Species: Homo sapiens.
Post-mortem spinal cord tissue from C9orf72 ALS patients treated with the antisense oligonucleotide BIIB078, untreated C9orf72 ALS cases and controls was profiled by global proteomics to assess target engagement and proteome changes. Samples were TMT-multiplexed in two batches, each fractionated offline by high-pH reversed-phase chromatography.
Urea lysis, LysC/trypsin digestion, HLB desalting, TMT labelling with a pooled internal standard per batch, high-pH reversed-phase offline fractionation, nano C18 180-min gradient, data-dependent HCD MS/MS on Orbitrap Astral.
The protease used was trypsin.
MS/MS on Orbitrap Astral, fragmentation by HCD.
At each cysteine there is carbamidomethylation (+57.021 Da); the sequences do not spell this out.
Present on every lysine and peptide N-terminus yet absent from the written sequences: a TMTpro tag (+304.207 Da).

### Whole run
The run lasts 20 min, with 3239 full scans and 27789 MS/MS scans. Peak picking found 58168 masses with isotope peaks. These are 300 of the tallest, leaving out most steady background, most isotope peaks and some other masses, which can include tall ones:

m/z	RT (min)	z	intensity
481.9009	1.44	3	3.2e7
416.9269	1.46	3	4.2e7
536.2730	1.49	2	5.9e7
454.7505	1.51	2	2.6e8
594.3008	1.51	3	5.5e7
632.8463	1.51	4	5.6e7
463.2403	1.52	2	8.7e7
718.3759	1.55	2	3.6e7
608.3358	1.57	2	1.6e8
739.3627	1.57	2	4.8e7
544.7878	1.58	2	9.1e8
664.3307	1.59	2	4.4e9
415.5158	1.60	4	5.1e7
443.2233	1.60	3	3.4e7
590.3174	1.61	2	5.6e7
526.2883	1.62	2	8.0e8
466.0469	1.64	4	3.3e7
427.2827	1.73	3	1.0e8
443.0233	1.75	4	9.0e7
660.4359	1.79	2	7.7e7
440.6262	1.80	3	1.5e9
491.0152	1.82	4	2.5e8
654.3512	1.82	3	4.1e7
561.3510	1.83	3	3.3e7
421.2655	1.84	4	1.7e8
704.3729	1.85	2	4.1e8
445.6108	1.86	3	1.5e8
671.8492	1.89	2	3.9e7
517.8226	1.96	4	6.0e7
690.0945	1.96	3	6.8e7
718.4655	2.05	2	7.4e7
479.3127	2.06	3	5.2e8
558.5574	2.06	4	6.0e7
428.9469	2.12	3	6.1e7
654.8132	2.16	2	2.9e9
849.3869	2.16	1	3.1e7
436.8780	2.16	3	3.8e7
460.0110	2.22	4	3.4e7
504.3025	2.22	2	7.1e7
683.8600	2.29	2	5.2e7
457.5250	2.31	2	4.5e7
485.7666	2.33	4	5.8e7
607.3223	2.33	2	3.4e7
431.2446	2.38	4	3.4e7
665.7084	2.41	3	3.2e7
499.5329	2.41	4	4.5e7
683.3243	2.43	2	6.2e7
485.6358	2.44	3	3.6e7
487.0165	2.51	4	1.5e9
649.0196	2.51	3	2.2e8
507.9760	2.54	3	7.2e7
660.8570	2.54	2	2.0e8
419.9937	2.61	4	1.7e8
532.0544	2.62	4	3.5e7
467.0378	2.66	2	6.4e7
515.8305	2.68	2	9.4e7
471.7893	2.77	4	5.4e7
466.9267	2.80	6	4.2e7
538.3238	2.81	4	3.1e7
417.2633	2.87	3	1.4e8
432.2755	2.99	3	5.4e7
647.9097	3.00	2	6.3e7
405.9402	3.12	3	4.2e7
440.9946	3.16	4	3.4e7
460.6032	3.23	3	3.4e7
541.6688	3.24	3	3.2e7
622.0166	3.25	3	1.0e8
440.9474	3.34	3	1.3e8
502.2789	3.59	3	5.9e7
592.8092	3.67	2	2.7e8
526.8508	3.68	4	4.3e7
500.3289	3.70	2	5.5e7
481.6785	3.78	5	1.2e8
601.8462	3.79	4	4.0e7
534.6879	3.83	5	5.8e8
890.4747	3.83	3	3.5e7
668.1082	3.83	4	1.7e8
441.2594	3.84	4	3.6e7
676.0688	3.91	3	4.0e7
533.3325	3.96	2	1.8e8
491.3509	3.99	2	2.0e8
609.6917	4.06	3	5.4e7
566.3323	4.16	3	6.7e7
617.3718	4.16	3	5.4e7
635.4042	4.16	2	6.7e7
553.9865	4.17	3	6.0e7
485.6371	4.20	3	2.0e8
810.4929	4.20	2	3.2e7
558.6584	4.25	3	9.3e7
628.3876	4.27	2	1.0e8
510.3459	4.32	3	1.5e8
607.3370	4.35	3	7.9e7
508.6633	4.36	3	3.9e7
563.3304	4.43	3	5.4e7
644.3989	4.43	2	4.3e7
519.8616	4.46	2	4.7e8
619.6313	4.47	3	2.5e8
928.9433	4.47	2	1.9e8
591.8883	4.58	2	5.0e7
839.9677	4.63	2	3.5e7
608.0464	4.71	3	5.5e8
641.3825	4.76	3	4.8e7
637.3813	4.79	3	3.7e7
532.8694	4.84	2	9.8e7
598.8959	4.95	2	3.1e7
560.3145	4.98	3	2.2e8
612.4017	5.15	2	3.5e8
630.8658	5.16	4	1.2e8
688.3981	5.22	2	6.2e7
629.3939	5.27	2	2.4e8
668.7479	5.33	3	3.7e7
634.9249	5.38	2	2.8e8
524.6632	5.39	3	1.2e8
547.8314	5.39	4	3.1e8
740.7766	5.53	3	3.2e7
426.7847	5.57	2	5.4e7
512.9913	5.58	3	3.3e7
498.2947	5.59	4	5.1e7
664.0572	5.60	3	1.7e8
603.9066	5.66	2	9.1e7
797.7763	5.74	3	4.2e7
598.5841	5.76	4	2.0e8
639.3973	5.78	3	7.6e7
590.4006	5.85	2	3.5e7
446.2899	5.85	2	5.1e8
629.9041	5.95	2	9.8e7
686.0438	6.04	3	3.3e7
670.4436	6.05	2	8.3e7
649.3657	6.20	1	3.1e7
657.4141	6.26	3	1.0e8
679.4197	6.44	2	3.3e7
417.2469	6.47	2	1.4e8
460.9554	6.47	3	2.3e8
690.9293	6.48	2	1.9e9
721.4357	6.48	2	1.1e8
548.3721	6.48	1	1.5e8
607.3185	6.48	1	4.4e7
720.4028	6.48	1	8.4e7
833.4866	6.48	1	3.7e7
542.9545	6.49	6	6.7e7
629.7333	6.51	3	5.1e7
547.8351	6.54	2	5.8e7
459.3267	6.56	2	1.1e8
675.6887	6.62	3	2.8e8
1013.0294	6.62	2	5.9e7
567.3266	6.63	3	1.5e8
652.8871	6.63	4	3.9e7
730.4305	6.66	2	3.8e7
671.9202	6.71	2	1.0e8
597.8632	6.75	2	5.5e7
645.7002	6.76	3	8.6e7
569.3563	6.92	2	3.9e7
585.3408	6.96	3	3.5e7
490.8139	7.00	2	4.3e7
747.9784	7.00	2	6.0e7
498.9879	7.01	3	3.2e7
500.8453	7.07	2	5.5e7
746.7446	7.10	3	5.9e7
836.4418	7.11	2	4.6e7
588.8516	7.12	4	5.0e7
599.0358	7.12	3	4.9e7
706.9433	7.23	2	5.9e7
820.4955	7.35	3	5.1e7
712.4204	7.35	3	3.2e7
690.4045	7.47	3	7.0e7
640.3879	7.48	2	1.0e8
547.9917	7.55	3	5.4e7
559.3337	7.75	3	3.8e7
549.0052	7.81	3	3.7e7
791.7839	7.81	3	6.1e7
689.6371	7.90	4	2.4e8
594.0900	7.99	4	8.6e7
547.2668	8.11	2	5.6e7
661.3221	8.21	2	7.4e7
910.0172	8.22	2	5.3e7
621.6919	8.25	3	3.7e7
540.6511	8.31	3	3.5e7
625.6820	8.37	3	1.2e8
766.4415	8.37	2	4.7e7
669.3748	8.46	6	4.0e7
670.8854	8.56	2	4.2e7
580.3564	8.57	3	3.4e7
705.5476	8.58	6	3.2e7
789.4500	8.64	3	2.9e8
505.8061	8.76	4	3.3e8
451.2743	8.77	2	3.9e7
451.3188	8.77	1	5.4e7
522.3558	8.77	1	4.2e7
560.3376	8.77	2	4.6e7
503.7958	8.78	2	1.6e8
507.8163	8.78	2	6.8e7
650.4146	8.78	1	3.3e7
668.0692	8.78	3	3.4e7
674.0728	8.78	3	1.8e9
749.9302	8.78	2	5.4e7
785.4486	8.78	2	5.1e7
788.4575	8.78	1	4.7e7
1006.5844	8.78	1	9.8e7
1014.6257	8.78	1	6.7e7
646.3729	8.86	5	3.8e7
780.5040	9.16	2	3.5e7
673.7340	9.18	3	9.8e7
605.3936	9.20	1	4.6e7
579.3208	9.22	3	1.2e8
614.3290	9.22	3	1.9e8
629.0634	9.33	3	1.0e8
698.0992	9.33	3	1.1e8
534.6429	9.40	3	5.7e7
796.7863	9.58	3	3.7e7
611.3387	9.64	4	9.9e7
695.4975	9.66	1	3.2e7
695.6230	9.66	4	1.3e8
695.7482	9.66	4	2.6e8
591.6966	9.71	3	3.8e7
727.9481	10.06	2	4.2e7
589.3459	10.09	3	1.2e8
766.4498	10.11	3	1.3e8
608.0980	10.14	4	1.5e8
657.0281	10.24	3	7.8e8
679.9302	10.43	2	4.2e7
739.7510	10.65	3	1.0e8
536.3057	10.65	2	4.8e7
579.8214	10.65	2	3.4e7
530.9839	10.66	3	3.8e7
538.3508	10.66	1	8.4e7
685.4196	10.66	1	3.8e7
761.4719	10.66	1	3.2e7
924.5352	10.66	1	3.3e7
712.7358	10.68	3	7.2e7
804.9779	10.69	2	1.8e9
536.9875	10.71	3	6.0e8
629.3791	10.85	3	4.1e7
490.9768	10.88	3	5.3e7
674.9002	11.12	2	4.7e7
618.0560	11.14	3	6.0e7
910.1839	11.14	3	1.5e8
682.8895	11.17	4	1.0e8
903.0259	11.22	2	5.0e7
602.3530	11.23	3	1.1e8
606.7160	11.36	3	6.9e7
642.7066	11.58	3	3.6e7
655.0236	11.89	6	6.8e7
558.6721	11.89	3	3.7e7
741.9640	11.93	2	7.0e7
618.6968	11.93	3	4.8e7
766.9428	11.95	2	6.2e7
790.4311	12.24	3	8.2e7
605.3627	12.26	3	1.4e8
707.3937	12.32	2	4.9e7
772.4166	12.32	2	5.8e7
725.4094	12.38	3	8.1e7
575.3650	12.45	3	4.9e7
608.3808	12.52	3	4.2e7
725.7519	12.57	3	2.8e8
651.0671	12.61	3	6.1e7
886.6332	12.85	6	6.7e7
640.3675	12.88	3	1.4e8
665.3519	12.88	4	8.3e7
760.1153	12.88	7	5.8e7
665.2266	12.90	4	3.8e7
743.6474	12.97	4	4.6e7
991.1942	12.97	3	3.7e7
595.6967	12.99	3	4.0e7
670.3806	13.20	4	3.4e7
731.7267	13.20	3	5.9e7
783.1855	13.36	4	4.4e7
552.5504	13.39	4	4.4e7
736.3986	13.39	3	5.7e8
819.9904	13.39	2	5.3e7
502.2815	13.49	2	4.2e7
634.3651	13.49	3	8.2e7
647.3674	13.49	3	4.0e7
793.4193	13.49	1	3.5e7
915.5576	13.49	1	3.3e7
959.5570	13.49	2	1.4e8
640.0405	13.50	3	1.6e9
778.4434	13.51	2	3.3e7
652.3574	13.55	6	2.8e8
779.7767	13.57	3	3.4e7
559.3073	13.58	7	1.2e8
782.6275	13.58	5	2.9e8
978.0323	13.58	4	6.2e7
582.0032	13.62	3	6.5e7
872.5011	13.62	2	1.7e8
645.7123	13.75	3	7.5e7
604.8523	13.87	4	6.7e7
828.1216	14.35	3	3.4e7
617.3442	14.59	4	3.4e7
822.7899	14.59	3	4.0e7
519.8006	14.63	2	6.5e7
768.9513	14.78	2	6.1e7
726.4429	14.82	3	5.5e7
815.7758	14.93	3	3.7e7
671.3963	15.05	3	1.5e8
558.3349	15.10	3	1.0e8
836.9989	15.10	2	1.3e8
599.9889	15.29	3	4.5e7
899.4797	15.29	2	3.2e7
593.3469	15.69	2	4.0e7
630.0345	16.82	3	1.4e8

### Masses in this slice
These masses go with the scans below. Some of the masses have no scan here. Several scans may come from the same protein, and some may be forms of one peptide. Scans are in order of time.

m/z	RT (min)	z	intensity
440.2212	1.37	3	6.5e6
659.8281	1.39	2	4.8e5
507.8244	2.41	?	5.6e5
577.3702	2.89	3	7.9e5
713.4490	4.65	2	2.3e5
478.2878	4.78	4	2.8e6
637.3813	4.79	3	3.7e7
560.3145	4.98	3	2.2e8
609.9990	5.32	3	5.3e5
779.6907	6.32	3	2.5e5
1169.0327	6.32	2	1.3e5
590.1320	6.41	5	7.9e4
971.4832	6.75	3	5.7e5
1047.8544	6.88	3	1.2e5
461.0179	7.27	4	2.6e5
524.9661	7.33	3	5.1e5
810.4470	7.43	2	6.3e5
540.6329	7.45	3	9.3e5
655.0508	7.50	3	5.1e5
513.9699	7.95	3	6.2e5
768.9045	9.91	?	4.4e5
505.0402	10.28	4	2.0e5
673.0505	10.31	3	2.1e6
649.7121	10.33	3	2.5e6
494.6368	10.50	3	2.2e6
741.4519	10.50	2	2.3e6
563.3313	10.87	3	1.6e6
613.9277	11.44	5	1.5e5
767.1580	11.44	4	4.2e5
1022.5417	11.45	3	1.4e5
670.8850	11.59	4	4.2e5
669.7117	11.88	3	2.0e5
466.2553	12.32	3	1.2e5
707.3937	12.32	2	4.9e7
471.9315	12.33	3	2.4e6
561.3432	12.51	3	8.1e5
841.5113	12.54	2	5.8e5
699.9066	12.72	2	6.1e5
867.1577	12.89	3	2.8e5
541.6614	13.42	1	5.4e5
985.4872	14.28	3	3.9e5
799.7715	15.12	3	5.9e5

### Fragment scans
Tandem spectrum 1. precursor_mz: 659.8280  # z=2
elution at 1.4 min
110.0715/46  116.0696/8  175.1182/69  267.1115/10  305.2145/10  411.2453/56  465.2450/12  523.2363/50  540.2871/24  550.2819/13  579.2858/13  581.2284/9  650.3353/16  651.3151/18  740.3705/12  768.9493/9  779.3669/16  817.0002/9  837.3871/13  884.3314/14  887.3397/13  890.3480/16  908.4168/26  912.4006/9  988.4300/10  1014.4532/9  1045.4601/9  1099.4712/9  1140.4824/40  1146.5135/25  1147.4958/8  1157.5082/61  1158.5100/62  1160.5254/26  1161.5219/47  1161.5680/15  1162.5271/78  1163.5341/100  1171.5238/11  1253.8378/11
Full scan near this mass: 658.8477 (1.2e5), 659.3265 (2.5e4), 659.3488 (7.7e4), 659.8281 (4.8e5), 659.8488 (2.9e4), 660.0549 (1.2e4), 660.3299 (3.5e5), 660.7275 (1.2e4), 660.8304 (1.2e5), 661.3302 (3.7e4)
Match: CNAEEHVR
Match confidence: firm
Assignments: 175.1182 y1 +R; 411.2453 y3 +HV; 540.2871 y4 +E; 740.3705 y6 +AE; 465.2450 b1 +C; 579.2858 b2 +N; 779.3669 b4 +AE; 908.4168 b5 +E; 1045.4601 b6 +H; 523.2363 b6(2+); 837.3871 y7-NH3; 651.3151 parent-NH3(2+); 110.0715 imm(H); 305.2145 whole tag

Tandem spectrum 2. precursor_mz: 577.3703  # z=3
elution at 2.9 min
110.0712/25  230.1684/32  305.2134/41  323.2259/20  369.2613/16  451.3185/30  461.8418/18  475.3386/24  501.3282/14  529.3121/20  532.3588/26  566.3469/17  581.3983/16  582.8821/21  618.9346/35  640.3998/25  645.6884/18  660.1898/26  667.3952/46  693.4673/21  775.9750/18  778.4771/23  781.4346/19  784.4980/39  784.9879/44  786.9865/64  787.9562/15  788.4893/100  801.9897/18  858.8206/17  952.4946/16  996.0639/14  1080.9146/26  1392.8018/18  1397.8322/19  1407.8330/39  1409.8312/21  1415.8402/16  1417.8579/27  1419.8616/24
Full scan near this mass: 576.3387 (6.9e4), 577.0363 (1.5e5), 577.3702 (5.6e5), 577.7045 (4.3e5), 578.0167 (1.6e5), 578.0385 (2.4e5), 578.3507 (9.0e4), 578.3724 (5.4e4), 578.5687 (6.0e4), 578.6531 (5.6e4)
Match: KLVNTDK
Match confidence: firm
Assignments: 451.3185 y1 +K; 566.3469 y2 +D; 667.3952 y3 +T; 781.4346 y4 +N; 369.2613 b1(2+) +K; 475.3386 b3(2+) +LV; 532.3588 b4(2+) +N; 582.8821 b5(2+) +T; 640.3998 b6(2+) +D; 305.2134 whole tag

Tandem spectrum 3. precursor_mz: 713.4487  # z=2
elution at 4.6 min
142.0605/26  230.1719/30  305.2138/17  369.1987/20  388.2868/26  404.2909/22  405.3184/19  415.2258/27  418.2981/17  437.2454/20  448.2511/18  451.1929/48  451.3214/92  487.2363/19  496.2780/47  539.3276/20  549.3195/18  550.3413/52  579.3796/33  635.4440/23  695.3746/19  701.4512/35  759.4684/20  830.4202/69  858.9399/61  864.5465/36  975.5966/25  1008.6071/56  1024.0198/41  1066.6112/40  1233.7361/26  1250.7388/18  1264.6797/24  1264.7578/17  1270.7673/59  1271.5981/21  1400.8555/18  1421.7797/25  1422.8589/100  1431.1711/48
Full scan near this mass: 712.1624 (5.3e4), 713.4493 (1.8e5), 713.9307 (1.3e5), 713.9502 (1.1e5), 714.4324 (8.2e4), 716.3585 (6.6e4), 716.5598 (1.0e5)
Match: LLNTTQK
Match confidence: good
Assignments: 451.3214 y1 +K; 579.3796 y2 +Q; 1008.6071 y6; 418.2981 b1 +L; 975.5966 b6; 305.2138 whole tag

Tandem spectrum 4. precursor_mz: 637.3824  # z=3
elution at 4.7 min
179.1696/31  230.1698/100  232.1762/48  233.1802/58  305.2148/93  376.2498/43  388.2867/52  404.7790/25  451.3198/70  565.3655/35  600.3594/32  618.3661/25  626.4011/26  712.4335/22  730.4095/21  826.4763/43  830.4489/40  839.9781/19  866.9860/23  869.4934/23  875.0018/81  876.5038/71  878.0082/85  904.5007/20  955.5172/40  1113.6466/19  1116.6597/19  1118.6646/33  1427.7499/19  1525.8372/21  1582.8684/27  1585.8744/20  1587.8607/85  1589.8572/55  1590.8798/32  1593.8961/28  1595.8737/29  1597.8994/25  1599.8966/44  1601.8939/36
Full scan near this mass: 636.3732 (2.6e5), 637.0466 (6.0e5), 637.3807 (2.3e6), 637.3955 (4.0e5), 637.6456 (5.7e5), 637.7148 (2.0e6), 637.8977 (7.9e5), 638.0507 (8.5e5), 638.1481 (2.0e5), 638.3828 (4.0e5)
Match: AKFENFNK
Match confidence: firm
Assignments: 451.3198 y1 +K; 565.3655 y2 +N; 712.4335 y3 +F; 826.4763 y4 +N; 955.5172 y5 +E; 376.2498 b1 +A; 404.7790 b2(2+) +K; 730.4095 b7(2+); 305.2148 whole tag

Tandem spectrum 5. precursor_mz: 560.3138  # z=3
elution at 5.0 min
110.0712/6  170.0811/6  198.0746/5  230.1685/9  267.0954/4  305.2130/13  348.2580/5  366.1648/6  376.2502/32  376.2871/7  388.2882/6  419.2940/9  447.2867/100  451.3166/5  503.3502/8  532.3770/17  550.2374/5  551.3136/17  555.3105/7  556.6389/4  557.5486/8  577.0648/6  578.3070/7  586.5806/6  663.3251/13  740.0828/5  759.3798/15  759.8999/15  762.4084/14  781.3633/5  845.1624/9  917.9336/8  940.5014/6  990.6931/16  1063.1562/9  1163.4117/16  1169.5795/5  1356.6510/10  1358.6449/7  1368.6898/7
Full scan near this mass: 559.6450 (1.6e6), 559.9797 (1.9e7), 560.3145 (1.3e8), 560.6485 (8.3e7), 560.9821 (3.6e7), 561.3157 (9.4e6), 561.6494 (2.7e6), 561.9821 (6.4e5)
Match: no peptide assigned

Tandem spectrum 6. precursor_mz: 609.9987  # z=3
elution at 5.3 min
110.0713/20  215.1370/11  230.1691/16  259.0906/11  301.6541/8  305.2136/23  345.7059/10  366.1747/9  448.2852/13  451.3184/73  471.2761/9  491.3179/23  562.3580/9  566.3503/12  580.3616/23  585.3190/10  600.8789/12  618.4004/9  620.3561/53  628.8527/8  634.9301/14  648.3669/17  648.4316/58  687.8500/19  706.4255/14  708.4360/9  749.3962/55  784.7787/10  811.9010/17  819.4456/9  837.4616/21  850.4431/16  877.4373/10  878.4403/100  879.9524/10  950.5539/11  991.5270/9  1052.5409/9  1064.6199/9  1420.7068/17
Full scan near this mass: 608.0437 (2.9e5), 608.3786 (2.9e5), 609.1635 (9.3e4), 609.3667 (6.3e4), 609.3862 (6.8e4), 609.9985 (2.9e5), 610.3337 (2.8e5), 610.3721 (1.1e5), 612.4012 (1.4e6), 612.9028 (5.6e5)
Match: SVEEEIEQEK
Match confidence: firm
Assignments: 451.3184 y1 +K; 580.3616 y2 +E; 837.4616 y4 +EQ; 950.5539 y5 +I; 491.3179 b2 +SV; 620.3561 b3 +E; 749.3962 b4 +E; 878.4403 b5 +E; 991.5270 b6 +I; 345.7059 y3-H2O(2+); 819.4456 y4-H2O; 850.4431 a5; 259.0906 int EE; 305.2136 whole tag

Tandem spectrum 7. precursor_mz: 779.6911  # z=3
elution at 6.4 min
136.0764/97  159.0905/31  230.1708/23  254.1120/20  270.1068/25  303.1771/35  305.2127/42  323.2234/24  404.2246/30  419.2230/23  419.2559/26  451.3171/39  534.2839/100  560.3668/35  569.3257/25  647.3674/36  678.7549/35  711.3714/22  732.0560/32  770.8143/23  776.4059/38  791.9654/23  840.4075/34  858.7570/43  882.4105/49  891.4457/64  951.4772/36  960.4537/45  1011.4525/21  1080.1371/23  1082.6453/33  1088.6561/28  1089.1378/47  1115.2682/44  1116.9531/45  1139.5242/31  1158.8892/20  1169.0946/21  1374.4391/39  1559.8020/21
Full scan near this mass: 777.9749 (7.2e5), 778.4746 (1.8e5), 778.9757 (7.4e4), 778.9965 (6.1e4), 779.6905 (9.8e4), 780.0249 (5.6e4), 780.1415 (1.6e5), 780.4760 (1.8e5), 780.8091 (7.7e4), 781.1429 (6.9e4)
Match: NDLEDSYGQEWTYEQR
Match confidence: firm
Assignments: 303.1771 y2 +QR; 882.4105 y6; 1011.4525 y7 +E; 419.2559 b1 +N; 534.2839 b2 +D; 647.3674 b3 +L; 776.4059 b4 +E; 891.4457 b5 +D; 960.4537 b6-H2O; 136.0764 imm(Y); 159.0905 imm(W); 305.2127 whole tag

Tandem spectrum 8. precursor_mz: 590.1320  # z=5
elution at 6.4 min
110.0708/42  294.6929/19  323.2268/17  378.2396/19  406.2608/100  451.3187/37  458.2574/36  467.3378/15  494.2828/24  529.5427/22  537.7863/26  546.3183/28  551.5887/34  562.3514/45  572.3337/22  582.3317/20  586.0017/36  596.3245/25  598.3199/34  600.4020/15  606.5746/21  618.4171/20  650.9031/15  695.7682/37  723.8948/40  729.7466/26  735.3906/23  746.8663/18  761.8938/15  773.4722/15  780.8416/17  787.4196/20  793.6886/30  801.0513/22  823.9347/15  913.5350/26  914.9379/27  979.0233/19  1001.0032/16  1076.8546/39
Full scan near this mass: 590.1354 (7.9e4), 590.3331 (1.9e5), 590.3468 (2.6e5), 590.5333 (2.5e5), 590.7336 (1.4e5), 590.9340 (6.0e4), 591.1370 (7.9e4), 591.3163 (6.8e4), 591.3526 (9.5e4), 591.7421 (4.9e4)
Match: unassigned

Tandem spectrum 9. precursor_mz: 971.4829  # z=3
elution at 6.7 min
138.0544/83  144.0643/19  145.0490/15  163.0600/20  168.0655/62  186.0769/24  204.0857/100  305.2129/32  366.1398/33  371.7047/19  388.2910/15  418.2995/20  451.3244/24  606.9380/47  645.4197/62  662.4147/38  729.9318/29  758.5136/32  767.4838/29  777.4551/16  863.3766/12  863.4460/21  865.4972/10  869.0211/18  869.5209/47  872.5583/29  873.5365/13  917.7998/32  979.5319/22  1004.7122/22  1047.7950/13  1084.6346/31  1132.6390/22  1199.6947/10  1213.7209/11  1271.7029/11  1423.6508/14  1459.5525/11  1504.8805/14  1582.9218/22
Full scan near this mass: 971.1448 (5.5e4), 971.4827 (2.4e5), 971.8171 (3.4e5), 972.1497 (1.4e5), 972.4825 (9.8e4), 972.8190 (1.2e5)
Match: LLNINPN(+1378.48)K
Match confidence: good
Assignments: 451.3244 y1 +K; 662.4147 y3 +PN; 418.2995 b1 +L; 645.4197 b3 +LN; 758.5136 b4 +I; 872.5583 b5 +N; 138.0544 ox HexNAc fragment; 144.0643 ox HexNAc fragment; 168.0655 ox HexNAc-2H2O; 186.0769 ox HexNAc-H2O; 204.0857 ox HexNAc; 366.1398 ox HexHexNAc; 767.4838 Y0(2+); 869.0211 Y1(2+); 305.2129 whole tag

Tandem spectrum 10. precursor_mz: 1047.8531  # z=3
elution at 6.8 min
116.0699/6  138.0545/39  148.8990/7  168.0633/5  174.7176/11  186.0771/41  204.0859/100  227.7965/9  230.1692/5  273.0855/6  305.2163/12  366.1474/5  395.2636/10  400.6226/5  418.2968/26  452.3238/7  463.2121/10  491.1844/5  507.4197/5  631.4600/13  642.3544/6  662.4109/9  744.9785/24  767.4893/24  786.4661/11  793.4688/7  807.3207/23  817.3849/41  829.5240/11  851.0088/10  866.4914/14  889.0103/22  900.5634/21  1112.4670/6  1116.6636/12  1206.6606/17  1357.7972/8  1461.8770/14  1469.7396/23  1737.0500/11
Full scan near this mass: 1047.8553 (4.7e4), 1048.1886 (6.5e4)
Match: LLNINPNK plus an N-glycan near 1607 Da; its composition is open, taking the precursor as the M+1 isotope peak
Match confidence: good
Assignments: 662.4109 y3 +PNK; 1116.6636 y7; 418.2968 b1 +L; 138.0545 ox HexNAc fragment; 168.0633 ox HexNAc-2H2O; 186.0771 ox HexNAc-H2O; 204.0859 ox HexNAc; 767.4893 Y0(2+); 1737.0500 Y1; 305.2163 whole tag

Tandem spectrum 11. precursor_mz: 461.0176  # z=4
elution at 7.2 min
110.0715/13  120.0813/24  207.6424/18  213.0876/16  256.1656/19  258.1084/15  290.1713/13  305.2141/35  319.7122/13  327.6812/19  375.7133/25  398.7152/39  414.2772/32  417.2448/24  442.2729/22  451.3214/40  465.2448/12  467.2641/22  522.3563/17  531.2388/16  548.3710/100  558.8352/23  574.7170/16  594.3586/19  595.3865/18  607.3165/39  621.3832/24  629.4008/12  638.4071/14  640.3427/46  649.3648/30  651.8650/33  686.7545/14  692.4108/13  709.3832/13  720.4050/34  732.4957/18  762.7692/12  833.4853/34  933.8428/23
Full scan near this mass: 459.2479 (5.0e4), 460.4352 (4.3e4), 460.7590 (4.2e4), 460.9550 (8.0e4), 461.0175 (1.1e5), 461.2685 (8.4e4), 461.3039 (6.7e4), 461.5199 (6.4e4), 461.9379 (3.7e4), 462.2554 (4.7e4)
Match: HPDAALFFPPLRR
Match confidence: firm
Assignments: 638.4071 y5; 319.7122 y5(2+); 558.8352 y9(2+); 594.3586 y10(2+) +A; 651.8650 y11(2+) +D; 467.2641 y12(3+) +P; 442.2729 b1 +H; 327.6812 b3(2+) +PD; 398.7152 b5(2+) +AA; 621.3832 y5-NH3; 414.2772 a1; 256.1656 int AAL; 258.1084 int DAA; 110.0715 imm(H); 120.0813 imm(F); 305.2141 whole tag

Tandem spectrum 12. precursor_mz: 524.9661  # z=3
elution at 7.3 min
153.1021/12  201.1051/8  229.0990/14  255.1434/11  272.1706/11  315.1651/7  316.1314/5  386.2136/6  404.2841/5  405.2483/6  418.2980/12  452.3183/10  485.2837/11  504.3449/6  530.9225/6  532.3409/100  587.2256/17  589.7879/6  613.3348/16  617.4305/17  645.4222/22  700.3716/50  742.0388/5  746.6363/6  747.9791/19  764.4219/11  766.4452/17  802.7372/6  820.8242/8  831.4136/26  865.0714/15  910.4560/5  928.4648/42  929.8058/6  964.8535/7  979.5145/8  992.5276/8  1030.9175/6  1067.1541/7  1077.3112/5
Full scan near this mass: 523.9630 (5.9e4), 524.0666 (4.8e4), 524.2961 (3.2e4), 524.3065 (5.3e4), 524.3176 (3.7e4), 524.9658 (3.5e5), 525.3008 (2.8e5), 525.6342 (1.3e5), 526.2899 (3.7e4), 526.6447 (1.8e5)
Match: LNIPMSQVNPR
Match confidence: firm
Assignments: 272.1706 y2 +PR; 386.2136 y3 +N; 485.2837 y4 +V; 613.3348 y5 +Q; 700.3716 y6 +S; 831.4136 y7 +M; 928.4648 y8 +P; 418.2980 b1 +L; 532.3409 b2 +N; 645.4222 b3 +I; 255.1434 y2-NH3; 910.4560 y8-H2O; 504.3449 a2; 617.4305 a3; 201.1051 int PM-CO; 229.0990 int PM; 315.1651 int SQV; 316.1314 int PMS

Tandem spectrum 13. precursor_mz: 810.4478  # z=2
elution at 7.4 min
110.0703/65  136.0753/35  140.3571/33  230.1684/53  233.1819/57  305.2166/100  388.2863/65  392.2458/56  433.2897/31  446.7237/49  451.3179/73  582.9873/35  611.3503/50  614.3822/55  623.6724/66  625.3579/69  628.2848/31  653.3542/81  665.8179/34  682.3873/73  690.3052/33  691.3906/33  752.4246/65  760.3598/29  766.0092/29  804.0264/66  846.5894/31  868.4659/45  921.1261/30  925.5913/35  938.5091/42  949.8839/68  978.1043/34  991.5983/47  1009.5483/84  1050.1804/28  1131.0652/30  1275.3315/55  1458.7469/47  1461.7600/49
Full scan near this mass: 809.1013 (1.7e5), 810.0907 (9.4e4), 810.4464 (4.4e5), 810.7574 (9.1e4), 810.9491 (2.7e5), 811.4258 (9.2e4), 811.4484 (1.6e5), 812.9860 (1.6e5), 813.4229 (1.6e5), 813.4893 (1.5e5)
Match: SGGFVWACK
Match confidence: firm
Assignments: 451.3179 y1 +K; 611.3503 y2 +C; 682.3873 y3 +A; 868.4659 y4 +W; 392.2458 b1 +S; 653.3542 b4 +GGF; 752.4246 b5 +V; 938.5091 b6 +W; 1009.5483 b7 +A; 625.3579 a4; 305.2166 whole tag

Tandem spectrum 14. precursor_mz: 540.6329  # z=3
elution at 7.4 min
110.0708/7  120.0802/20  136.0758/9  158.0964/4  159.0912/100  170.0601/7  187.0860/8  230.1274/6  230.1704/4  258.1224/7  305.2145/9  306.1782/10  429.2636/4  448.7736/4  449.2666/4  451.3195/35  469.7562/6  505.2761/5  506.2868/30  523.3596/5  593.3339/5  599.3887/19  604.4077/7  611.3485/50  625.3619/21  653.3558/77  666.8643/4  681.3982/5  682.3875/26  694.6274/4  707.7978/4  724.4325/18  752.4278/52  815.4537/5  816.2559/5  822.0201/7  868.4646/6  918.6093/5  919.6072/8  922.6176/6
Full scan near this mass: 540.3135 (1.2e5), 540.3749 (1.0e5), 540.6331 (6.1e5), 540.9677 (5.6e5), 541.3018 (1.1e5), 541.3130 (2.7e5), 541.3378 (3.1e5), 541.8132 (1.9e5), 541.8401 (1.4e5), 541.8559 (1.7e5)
Same neutral mass as scan 13, at another charge and at about the same time. The peaks in common include scan 13's b4, b5, y1, y2, y3 and y4.
Match: SGGFVWACK
Match confidence: firm
Assignments: 451.3195 y1 +K; 611.3485 y2 +C; 306.1782 y2(2+); 682.3875 y3 +A; 868.4646 y4 +W; 449.2666 b2 +SG; 506.2868 b3 +G; 653.3558 b4 +F; 752.4278 b5 +V; 593.3339 y2-H2O; 625.3619 a4; 724.4325 a5; 230.1274 int WA-CO; 258.1224 int WA; 120.0802 imm(F); 159.0912 imm(W); 305.2145 whole tag

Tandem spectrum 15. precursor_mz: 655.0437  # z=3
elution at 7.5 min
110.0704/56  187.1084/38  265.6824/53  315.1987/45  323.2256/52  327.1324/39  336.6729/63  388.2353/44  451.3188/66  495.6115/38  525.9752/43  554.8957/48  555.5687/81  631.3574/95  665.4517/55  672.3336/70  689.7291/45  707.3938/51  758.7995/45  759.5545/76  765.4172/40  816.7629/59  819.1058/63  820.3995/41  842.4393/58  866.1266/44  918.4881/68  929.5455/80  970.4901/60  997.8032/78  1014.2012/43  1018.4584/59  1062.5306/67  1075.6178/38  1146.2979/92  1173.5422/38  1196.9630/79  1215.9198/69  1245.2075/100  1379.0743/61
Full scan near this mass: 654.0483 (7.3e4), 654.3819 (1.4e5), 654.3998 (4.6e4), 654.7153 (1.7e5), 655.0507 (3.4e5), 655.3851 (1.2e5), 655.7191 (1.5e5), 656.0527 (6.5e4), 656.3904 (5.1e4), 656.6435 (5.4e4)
Match: YGM(+15.99)VAQVTQTLK
Match confidence: good
Assignments: 451.3188 y1 +K; 665.4517 y3 +TL; 672.3336 b3 +YGM(+15.99); 842.4393 b5 +VA; 970.4901 b6 +Q

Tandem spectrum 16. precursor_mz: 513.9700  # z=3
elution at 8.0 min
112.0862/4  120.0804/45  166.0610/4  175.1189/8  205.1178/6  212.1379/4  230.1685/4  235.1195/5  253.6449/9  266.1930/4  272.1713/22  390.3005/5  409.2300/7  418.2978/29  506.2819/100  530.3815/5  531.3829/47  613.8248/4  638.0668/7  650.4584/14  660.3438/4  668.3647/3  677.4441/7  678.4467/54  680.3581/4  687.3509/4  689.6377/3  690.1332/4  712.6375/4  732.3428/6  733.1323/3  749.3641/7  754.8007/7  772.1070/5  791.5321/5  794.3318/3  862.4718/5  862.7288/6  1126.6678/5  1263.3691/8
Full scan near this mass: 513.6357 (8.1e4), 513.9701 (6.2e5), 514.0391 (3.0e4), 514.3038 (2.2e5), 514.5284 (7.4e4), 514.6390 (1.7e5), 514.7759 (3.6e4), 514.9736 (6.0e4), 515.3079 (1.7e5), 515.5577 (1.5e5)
Match: LLFLQDPHPR
Match confidence: firm
Assignments: 175.1189 y1 +R; 272.1713 y2 +P; 409.2300 y3 +H; 205.1178 y3(2+); 506.2819 y4 +P; 253.6449 y4(2+); 749.3641 y6 +QD; 418.2978 b1 +L; 531.3829 b2 +L; 678.4467 b3 +F; 791.5321 b4 +L; 732.3428 y6-NH3; 390.3005 a1; 650.4584 a3; 235.1195 int PH; 112.0862 imm(R-NH3); 120.0804 imm(F)

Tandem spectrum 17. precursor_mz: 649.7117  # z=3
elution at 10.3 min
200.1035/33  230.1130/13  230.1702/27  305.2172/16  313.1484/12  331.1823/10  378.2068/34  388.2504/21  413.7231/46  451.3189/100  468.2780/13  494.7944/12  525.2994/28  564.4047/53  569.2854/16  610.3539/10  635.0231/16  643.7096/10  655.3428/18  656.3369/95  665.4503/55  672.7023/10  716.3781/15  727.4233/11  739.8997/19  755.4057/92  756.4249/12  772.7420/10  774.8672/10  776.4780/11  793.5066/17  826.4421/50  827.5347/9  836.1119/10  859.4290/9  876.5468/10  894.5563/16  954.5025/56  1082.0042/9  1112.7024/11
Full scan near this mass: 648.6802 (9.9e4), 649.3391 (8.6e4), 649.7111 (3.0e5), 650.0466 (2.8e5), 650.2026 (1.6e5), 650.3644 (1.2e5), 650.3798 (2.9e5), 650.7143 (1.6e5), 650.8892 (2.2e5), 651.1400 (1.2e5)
Relative to scan 15, the neutral mass is about 16.00 Da lighter. Recurring here: that scan's y1 and y3. Shifted by that mass: scan 15's b3 to 656.3369, b5 to 826.4421, b6 to 954.5025.
Match: YGMVAQVTQTLK
Match confidence: firm
Assignments: 451.3189 y1 +K; 564.4047 y2 +L; 665.4503 y3 +T; 793.5066 y4 +Q; 894.5563 y5 +T; 468.2780 b1 +Y; 525.2994 b2 +G; 656.3369 b3 +M; 755.4057 b4 +V; 826.4421 b5 +A; 954.5025 b6 +Q; 776.4780 y4-NH3; 388.2504 y4-H2O(2+); 876.5468 y5-H2O; 643.7096 parent-H2O(3+); 200.1035 int AQ; 230.1130 int TQ

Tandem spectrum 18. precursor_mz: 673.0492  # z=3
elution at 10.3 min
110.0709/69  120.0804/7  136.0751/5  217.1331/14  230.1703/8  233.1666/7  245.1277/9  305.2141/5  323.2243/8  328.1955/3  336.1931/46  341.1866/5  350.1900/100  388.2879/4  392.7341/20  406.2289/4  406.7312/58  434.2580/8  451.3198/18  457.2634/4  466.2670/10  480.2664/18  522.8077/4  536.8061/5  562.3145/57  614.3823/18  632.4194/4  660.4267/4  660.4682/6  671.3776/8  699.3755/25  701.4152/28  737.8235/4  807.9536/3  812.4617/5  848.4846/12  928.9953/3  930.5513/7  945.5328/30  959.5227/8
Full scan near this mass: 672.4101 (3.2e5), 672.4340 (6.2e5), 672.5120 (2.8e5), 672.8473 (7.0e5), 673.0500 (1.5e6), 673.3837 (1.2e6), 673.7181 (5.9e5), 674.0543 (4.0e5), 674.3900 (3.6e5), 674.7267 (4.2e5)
Match: EQHLFLPFSYK
Match confidence: firm
Assignments: 451.3198 y1 +K; 614.3823 y2 +Y; 701.4152 y3 +S; 848.4846 y4 +F; 945.5328 y5 +P; 434.2580 b1 +E; 562.3145 b2 +Q; 699.3755 b3 +H; 350.1900 b3(2+); 812.4617 b4 +L; 406.7312 b4(2+); 959.5227 b5 +F; 480.2664 b5(2+); 536.8061 b6(2+) +L; 341.1866 b3-H2O(2+); 671.3776 a3; 217.1331 int PF-CO; 245.1277 int PF; 110.0709 imm(H); 120.0804 imm(F); 136.0751 imm(Y); 305.2141 whole tag

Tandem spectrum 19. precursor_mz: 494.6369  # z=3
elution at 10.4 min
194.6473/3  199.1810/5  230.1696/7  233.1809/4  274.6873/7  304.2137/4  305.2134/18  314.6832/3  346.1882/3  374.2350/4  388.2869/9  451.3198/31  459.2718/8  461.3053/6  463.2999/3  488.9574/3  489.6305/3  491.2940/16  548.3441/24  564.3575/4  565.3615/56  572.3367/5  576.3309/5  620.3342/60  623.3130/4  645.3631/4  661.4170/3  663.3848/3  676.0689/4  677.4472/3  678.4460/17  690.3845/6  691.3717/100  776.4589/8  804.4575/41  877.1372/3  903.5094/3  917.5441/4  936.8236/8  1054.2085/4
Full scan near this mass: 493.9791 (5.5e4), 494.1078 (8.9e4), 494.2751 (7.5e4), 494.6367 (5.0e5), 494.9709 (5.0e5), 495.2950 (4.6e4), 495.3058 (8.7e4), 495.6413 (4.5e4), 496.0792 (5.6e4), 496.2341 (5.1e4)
Match: WEALLNK
Match confidence: firm
Assignments: 451.3198 y1 +K; 565.3615 y2 +N; 678.4460 y3 +L; 491.2940 b1 +W; 620.3342 b2 +E; 691.3717 b3 +A; 804.4575 b4 +L; 917.5441 b5 +L; 661.4170 y3-NH3; 463.2999 a1; 663.3848 a3; 776.4589 a4; 488.9574 parent-NH3(3+); 305.2134 whole tag

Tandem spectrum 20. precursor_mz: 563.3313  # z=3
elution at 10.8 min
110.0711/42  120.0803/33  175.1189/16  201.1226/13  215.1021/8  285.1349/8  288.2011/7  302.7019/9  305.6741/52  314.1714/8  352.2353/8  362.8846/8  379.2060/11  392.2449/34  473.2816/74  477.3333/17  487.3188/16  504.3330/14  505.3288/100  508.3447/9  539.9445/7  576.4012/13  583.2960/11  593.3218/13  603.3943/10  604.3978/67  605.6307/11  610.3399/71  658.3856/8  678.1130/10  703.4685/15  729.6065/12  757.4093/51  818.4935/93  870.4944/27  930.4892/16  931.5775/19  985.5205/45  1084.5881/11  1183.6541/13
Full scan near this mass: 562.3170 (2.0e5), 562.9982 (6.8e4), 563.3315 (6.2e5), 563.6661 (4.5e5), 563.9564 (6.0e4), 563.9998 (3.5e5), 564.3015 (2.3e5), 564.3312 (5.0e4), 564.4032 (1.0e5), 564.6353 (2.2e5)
Match: SIVVDLFHGQLR
Match confidence: firm
Assignments: 175.1189 y1 +R; 288.2011 y2 +L; 473.2816 y4 +GQ; 610.3399 y5 +H; 305.6741 y5(2+); 757.4093 y6 +F; 379.2060 y6(2+); 870.4944 y7 +L; 985.5205 y8 +D; 1084.5881 y9 +V; 1183.6541 y10 +V; 392.2449 b1 +S; 505.3288 b2 +I; 604.3978 b3 +V; 703.4685 b4 +V; 818.4935 b5 +D; 931.5775 b6 +L; 487.3188 b2-H2O; 477.3333 a2; 576.4012 a3; 215.1021 int VD; 285.1349 int FH; 314.1714 int VVD; 110.0711 imm(H); 120.0803 imm(F)

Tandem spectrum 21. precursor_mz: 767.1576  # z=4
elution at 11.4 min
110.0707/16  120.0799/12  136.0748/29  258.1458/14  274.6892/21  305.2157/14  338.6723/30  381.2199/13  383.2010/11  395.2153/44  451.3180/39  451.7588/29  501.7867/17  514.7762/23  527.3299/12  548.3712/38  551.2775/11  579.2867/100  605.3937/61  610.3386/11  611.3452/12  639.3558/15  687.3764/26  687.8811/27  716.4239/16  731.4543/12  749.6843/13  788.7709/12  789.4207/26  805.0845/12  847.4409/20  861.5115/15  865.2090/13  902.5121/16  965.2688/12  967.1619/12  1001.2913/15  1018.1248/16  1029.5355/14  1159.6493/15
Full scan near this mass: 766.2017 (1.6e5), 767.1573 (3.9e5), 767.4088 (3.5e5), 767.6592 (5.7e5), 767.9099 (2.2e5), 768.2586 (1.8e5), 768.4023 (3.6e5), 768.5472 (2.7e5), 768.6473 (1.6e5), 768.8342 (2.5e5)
Match: CNPIISGLYQGAGGPGPGGFGAQGPK
Match confidence: good
Assignments: 451.3180 y1 +K; 548.3712 y2 +P; 274.6892 y2(2+); 605.3937 y3 +G; 861.5115 y6 +GAQ; 610.3386 y10(2+); 687.3764 y12(2+) +PG; 579.2867 b2 +CN; 789.4207 b4 +PI; 902.5121 b5 +I; 1159.6493 b8 +SGL; 716.4239 y4-NH3; 1029.5355 b7-NH3; 258.1458 int ISG; 120.0799 imm(F); 136.0748 imm(Y); 305.2157 whole tag; 687.8811 y12(2+) iso1

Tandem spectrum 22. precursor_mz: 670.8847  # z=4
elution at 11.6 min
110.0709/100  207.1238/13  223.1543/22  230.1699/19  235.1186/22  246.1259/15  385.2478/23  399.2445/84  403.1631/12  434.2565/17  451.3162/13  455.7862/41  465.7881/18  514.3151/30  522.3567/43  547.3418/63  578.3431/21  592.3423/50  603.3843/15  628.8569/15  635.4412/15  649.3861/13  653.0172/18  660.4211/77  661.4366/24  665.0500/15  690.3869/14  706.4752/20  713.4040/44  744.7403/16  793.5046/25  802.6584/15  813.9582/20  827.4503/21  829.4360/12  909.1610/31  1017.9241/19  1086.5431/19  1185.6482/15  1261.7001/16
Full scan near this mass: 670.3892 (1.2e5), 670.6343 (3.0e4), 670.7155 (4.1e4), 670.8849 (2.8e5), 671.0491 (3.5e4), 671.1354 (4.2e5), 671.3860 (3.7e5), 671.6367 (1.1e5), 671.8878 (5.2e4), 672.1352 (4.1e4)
Match: EIIHLLCIEPMPHSAIAK
Match confidence: firm
Assignments: 451.3162 y1 +K; 522.3567 y2 +A; 635.4412 y3 +I; 706.4752 y4 +A; 793.5046 y5 +S; 465.7881 y6(2+) +H; 514.3151 y7(2+) +P; 829.4360 y12(2+); 434.2565 b1 +E; 547.3418 b2 +I; 660.4211 b3 +I; 399.2445 b4(2+) +H; 455.7862 b5(2+) +L; 592.3423 b7(2+) +LC; 713.4040 b9(2+) +IE; 827.4503 b11(2+) +PM; 207.1238 int PH-CO; 235.1186 int PH; 403.1631 int CIE; 110.0709 imm(H)

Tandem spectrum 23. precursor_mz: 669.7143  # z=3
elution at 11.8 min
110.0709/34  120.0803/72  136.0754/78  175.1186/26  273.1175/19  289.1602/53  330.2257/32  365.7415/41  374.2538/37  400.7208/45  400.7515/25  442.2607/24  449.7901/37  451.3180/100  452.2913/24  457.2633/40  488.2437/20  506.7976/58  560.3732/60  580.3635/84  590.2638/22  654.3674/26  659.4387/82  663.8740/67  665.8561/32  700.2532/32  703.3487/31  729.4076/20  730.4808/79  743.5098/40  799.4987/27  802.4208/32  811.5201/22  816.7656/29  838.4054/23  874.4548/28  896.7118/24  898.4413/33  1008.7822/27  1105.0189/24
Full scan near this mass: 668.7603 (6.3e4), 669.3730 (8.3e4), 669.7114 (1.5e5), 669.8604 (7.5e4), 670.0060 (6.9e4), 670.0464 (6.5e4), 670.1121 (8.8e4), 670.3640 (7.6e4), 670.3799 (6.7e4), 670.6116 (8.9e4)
Match: LAAVACVGAFYEK
Match confidence: good
Assignments: 451.3180 y1 +K; 580.3635 y2 +E; 560.3732 b3 +LAA; 659.4387 b4 +V; 730.4808 b5 +A; 120.0803 imm(F); 136.0754 imm(Y)

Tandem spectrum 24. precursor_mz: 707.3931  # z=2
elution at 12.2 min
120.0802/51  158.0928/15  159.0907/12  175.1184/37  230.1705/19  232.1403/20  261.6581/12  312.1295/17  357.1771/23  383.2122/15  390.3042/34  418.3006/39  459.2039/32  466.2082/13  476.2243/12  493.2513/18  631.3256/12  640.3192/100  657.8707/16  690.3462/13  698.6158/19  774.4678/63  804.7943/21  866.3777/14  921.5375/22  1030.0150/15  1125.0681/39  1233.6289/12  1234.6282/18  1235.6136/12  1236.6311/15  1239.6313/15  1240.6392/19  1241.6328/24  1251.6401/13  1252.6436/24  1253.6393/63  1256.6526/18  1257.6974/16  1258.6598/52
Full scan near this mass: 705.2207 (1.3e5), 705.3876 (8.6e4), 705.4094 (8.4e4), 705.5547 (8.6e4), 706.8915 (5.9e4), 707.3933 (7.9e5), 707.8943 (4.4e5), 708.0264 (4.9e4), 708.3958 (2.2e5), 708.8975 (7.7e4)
Match: LLQDFFNGR
Match confidence: firm
Assignments: 175.1184 y1 +R; 232.1403 y2 +G; 493.2513 y4 +FN; 640.3192 y5 +F; 418.3006 b1 +L; 774.4678 b4 +LQD; 921.5375 b5 +F; 158.0928 y1-NH3; 476.2243 y4-NH3; 866.3777 y7-NH3; 390.3042 a1; 357.1771 int LQD; 466.2082 int FFNG; 120.0802 imm(F)

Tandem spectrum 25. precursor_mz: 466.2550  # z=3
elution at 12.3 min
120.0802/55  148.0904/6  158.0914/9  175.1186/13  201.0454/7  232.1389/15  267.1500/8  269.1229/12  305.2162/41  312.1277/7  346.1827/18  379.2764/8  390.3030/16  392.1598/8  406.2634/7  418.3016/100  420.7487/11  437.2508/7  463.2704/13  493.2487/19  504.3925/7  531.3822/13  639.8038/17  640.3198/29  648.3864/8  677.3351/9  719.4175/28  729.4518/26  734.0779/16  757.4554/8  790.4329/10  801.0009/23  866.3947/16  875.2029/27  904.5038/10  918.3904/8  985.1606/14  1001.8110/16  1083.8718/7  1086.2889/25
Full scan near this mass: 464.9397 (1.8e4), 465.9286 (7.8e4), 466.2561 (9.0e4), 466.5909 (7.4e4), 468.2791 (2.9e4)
Relative to scan 24, this peptide measures about 17.03 Da lighter. Recurring here: scan 24's b1, y1, y2, y4 and y5. Moved by the same mass: that scan's b4 to 757.4554, b5 to 904.5038.
Match: LLQ(-17.03)DFFNGR
Match confidence: fair
Assignments: 175.1186 y1 +R; 232.1389 y2 +G; 346.1827 y3 +N; 493.2487 y4 +F; 640.3198 y5 +F; 866.3947 y7 +Q(-17.03)D; 418.3016 b1 +L; 531.3822 b2 +L; 757.4554 b4 +Q(-17.03)D; 904.5038 b5 +F; 158.0914 y1-NH3; 390.3030 a1; 120.0802 imm(F); 305.2162 whole tag

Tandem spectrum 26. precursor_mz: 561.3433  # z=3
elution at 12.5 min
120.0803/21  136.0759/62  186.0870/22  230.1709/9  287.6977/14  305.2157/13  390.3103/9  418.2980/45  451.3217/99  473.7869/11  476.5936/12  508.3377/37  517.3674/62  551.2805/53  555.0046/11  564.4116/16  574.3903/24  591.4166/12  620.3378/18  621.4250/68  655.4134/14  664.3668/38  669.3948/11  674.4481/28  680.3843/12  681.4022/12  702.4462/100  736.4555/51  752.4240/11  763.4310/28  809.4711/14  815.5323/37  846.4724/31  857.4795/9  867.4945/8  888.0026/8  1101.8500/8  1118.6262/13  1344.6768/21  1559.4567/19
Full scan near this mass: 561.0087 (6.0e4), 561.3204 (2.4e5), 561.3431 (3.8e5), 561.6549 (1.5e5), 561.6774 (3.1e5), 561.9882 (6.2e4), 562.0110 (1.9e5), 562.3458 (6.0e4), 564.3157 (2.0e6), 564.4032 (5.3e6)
Match: IVGQLMDGLK
Match confidence: firm
Assignments: 451.3217 y1 +K; 564.4116 y2 +L; 621.4250 y3 +G; 736.4555 y4 +D; 867.4945 y5 +M; 418.2980 b1 +I; 517.3674 b2 +V; 574.3903 b3 +G; 702.4462 b4 +Q; 815.5323 b5 +L; 1118.6262 b8 +MDG; 390.3103 a1; 186.0870 int GQ; 305.2157 whole tag

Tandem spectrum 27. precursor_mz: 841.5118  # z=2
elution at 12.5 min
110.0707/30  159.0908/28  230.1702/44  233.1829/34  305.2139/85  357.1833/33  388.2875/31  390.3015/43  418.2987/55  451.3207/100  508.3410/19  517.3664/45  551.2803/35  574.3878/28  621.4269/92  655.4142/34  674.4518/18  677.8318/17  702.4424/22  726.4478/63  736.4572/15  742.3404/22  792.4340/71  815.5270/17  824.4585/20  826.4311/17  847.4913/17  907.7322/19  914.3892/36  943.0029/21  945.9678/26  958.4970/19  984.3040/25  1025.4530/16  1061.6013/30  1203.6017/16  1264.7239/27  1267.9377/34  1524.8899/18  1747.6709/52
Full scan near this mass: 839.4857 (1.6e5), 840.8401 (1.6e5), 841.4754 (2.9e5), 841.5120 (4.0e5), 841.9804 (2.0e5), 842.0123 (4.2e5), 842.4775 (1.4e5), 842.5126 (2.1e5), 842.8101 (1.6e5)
The same neutral mass as scan 26, at another charge and at about the same time. Shared peaks include that scan's b1, b2, b3, b4, b5, y1, y3 and y4.
Match: IVGQLMDGLK
Match confidence: firm
Assignments: 451.3207 y1 +K; 621.4269 y3 +GL; 736.4572 y4 +D; 1264.7239 y9; 418.2987 b1 +I; 517.3664 b2 +V; 574.3878 b3 +G; 702.4424 b4 +Q; 815.5270 b5 +L; 1061.6013 b7 +MD; 390.3015 a1; 674.4518 a4; 305.2139 whole tag

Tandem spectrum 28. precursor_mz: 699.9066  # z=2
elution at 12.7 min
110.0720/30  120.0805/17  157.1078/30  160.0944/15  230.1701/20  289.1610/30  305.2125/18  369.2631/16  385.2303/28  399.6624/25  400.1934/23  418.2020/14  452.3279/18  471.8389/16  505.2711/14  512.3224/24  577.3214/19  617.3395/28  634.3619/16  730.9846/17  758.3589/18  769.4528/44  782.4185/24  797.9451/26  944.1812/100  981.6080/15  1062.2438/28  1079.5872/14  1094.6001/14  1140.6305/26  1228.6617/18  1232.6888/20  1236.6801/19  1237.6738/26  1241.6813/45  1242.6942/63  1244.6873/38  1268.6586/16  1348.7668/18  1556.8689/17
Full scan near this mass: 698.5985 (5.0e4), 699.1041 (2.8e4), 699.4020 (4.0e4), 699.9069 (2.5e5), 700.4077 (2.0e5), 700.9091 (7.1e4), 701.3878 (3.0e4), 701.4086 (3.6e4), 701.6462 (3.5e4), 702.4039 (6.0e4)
Match: GFFLLVEGGR
Match confidence: good
Assignments: 289.1610 y3 +GGR; 418.2020 y4 +E; 769.4528 b4; 981.6080 b6 +LV; 157.1078 y1-H2O; 400.1934 y4-H2O; 120.0805 imm(F); 305.2125 whole tag

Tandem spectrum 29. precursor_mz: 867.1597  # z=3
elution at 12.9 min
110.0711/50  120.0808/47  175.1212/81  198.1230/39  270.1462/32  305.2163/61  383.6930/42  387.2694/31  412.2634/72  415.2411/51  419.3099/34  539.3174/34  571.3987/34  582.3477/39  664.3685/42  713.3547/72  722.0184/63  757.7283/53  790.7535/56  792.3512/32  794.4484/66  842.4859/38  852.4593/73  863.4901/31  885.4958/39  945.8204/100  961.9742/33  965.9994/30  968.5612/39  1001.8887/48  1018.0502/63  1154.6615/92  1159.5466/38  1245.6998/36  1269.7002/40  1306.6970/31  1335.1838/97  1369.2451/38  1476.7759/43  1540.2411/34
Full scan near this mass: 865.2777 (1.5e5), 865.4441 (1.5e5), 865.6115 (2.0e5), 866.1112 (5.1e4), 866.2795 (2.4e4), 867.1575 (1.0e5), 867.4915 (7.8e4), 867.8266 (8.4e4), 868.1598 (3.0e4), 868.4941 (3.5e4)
Match: IMDSFKN(+0.98)MVPQQALVIR
Match confidence: speculative
Assignments: 175.1212 y1 +R; 387.2694 y3 +VI; 571.3987 y5 +AL; 1154.6615 y10; 1269.7002 y11 +N(+0.98); 968.5612 y14(2+) +SFK; 664.3685 b3 +IMD; 120.0808 imm(F); 305.2163 whole tag

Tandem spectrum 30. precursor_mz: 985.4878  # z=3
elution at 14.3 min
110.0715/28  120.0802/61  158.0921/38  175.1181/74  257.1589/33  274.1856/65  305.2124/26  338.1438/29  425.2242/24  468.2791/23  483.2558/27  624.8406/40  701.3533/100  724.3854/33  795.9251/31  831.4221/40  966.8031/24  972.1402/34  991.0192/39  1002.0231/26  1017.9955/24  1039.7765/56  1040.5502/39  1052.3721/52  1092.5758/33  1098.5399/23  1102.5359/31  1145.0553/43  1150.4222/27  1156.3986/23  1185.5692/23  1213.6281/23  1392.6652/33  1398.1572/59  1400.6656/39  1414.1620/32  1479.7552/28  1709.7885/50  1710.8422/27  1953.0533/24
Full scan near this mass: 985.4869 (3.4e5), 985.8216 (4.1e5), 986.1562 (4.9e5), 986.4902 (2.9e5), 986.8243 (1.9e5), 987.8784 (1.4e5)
Match: YAEYFLRPMLQYVCDNSPEVR
Match confidence: good
Assignments: 175.1181 y1 +R; 274.1856 y2 +V; 701.3533 y6; 468.2791 b1 +Y; 831.4221 b4 +AEY; 158.0921 y1-NH3; 257.1589 y2-NH3; 483.2558 y4-NH3; 120.0802 imm(F); 305.2124 whole tag

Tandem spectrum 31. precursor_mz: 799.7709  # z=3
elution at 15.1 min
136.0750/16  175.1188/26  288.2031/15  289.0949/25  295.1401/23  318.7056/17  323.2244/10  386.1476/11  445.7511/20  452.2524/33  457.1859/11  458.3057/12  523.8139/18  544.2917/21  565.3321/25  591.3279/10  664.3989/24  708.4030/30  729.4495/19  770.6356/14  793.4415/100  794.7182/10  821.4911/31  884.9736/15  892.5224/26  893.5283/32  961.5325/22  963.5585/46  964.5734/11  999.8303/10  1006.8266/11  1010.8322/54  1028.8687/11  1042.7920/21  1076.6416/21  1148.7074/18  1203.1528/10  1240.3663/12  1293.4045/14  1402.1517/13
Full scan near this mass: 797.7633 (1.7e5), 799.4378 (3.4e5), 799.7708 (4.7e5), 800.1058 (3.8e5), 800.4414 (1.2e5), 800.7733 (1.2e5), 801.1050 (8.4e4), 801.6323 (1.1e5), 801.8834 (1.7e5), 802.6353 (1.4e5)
Match: M(+15.99)LVEPACGAALAAIYSGLLR selected as M+1
Match confidence: firm
Assignments: 175.1188 y1 +R; 288.2031 y2 +L; 458.3057 y4 +GL; 708.4030 y6 +YS; 821.4911 y7 +I; 892.5224 y8 +A; 963.5585 y9 +A; 1076.6416 y10 +L; 452.2524 b1 +M(+15.99); 565.3321 b2 +L; 664.3989 b3 +V; 793.4415 b4 +E; 961.5325 b6 +PA; 729.4495 b4-CH4SO; 289.0949 int ACG; 386.1476 int PACG; 457.1859 int PACGA; 136.0750 imm(Y); 893.5283 y8 iso1

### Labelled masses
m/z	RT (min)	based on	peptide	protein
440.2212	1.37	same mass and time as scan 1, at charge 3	CNAEEHVR	LAMP1
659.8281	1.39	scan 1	CNAEEHVR	LAMP1
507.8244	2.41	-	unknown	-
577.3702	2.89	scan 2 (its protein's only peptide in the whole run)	KLVNTDK	SEC24D (rests on one peptide)
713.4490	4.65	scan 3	LLNTTQK	DST
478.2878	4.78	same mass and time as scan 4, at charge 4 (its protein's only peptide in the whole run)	AKFENFNK	NFASC (rests on one peptide)
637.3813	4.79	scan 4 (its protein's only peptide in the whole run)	AKFENFNK	NFASC (rests on one peptide)
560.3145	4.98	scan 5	unknown	-
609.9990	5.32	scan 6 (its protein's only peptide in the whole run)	SVEEEIEQEK	IFT74 (rests on one peptide)
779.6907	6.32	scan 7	NDLEDSYGQEWTYEQR	ATP1A2
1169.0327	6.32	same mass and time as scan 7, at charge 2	NDLEDSYGQEWTYEQR	ATP1A2
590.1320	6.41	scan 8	unknown	-
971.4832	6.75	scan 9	LLNINPN(+1378.48)K	LAMP1
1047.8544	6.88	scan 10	LLNINPNK carrying about 1607 Da of N-glycan of unsettled composition, taking the precursor as the M+1 isotope peak	LAMP1
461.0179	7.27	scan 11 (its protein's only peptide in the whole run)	HPDAALFFPPLRR	MMP28 (rests on one peptide)
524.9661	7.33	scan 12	LNIPMSQVNPR	ATP1A2
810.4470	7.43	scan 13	SGGFVWACK	IDH2
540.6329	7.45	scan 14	SGGFVWACK	IDH2
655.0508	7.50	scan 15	YGM(+15.99)VAQVTQTLK	APOB
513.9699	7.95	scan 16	LLFLQDPHPR	IPO5 (or a close relative)
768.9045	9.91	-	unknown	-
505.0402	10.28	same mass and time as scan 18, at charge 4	EQHLFLPFSYK	APOB
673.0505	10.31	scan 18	EQHLFLPFSYK	APOB
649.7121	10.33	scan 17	YGMVAQVTQTLK	APOB
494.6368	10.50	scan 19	WEALLNK	DST
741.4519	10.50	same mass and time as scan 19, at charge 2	WEALLNK	DST
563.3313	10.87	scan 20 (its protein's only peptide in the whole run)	SIVVDLFHGQLR	USP32 (rests on one peptide)
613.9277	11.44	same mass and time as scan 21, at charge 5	CNPIISGLYQGAGGPGPGGFGAQGPK	HSPA1A
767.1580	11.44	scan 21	CNPIISGLYQGAGGPGPGGFGAQGPK	HSPA1A
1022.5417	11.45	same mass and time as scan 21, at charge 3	CNPIISGLYQGAGGPGPGGFGAQGPK	HSPA1A
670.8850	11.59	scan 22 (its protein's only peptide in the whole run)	EIIHLLCIEPMPHSAIAK	UBR1 (rests on one peptide)
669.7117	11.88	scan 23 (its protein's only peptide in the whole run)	LAAVACVGAFYEK	HEATR5B (rests on one peptide)
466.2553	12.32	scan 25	LLQ(-17.03)DFFNGR (uncertain)	HSPA1A, if the peptide is right
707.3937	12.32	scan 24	LLQDFFNGR	HSPA1A
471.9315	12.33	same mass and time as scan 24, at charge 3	LLQDFFNGR	HSPA1A
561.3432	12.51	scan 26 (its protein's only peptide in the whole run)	IVGQLMDGLK	ENPP2 (rests on one peptide)
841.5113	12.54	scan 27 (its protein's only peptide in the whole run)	IVGQLMDGLK	ENPP2 (rests on one peptide)
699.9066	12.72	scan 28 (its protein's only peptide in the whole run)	GFFLLVEGGR	ALPL (rests on one peptide)
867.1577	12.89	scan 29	IMDSFKN(+0.98)MVPQQALVIR (only a guess)	ATP1A2, if the peptide is right
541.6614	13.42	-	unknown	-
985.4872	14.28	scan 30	YAEYFLRPMLQYVCDNSPEVR	IPO5
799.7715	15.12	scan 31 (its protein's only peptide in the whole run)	M(+15.99)LVEPACGAALAAIYSGLLR selected as M+1	SDSL (rests on one peptide)

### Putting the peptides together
- Scans 1, 9 and 10: 2 peptides of Lysosome-associated membrane glycoprotein 1 (LAMP1, P11279). These scans cover residues 255-262 and 338-345 of its 417 residues.
- Scans 3 and 19: 2 peptides of Dystonin (DST, Q03001). These scans cover residues 3600-3606 and 5482-5488 of its 7570 residues.
- Scans 7 and 12: 2 peptides of Sodium/potassium-transporting ATPase subunit alpha-2 (ATP1A2, P50993). These scans cover residues 645-655 and 893-908 of its 1020 residues. Scan 29 may belong here too.
- Scans 15, 17 and 18: 2 peptides of Apolipoprotein B-100 (APOB, P04114). These scans cover residues 263-273 and 276-287 of its 4563 residues.
- Scans 16 and 30: 2 peptides of Importin-5 (IPO5, O00410). These scans cover residues 405-414 and 902-922 of its 1097 residues. 1 of the peptides could also come from a close relative.
- Scans 21 and 24: 2 peptides of Heat shock 70 kDa protein 1A (HSPA1A, P0DMV8). These scans cover residues 349-357 and 603-628 of its 641 residues. Scan 25 may belong here too.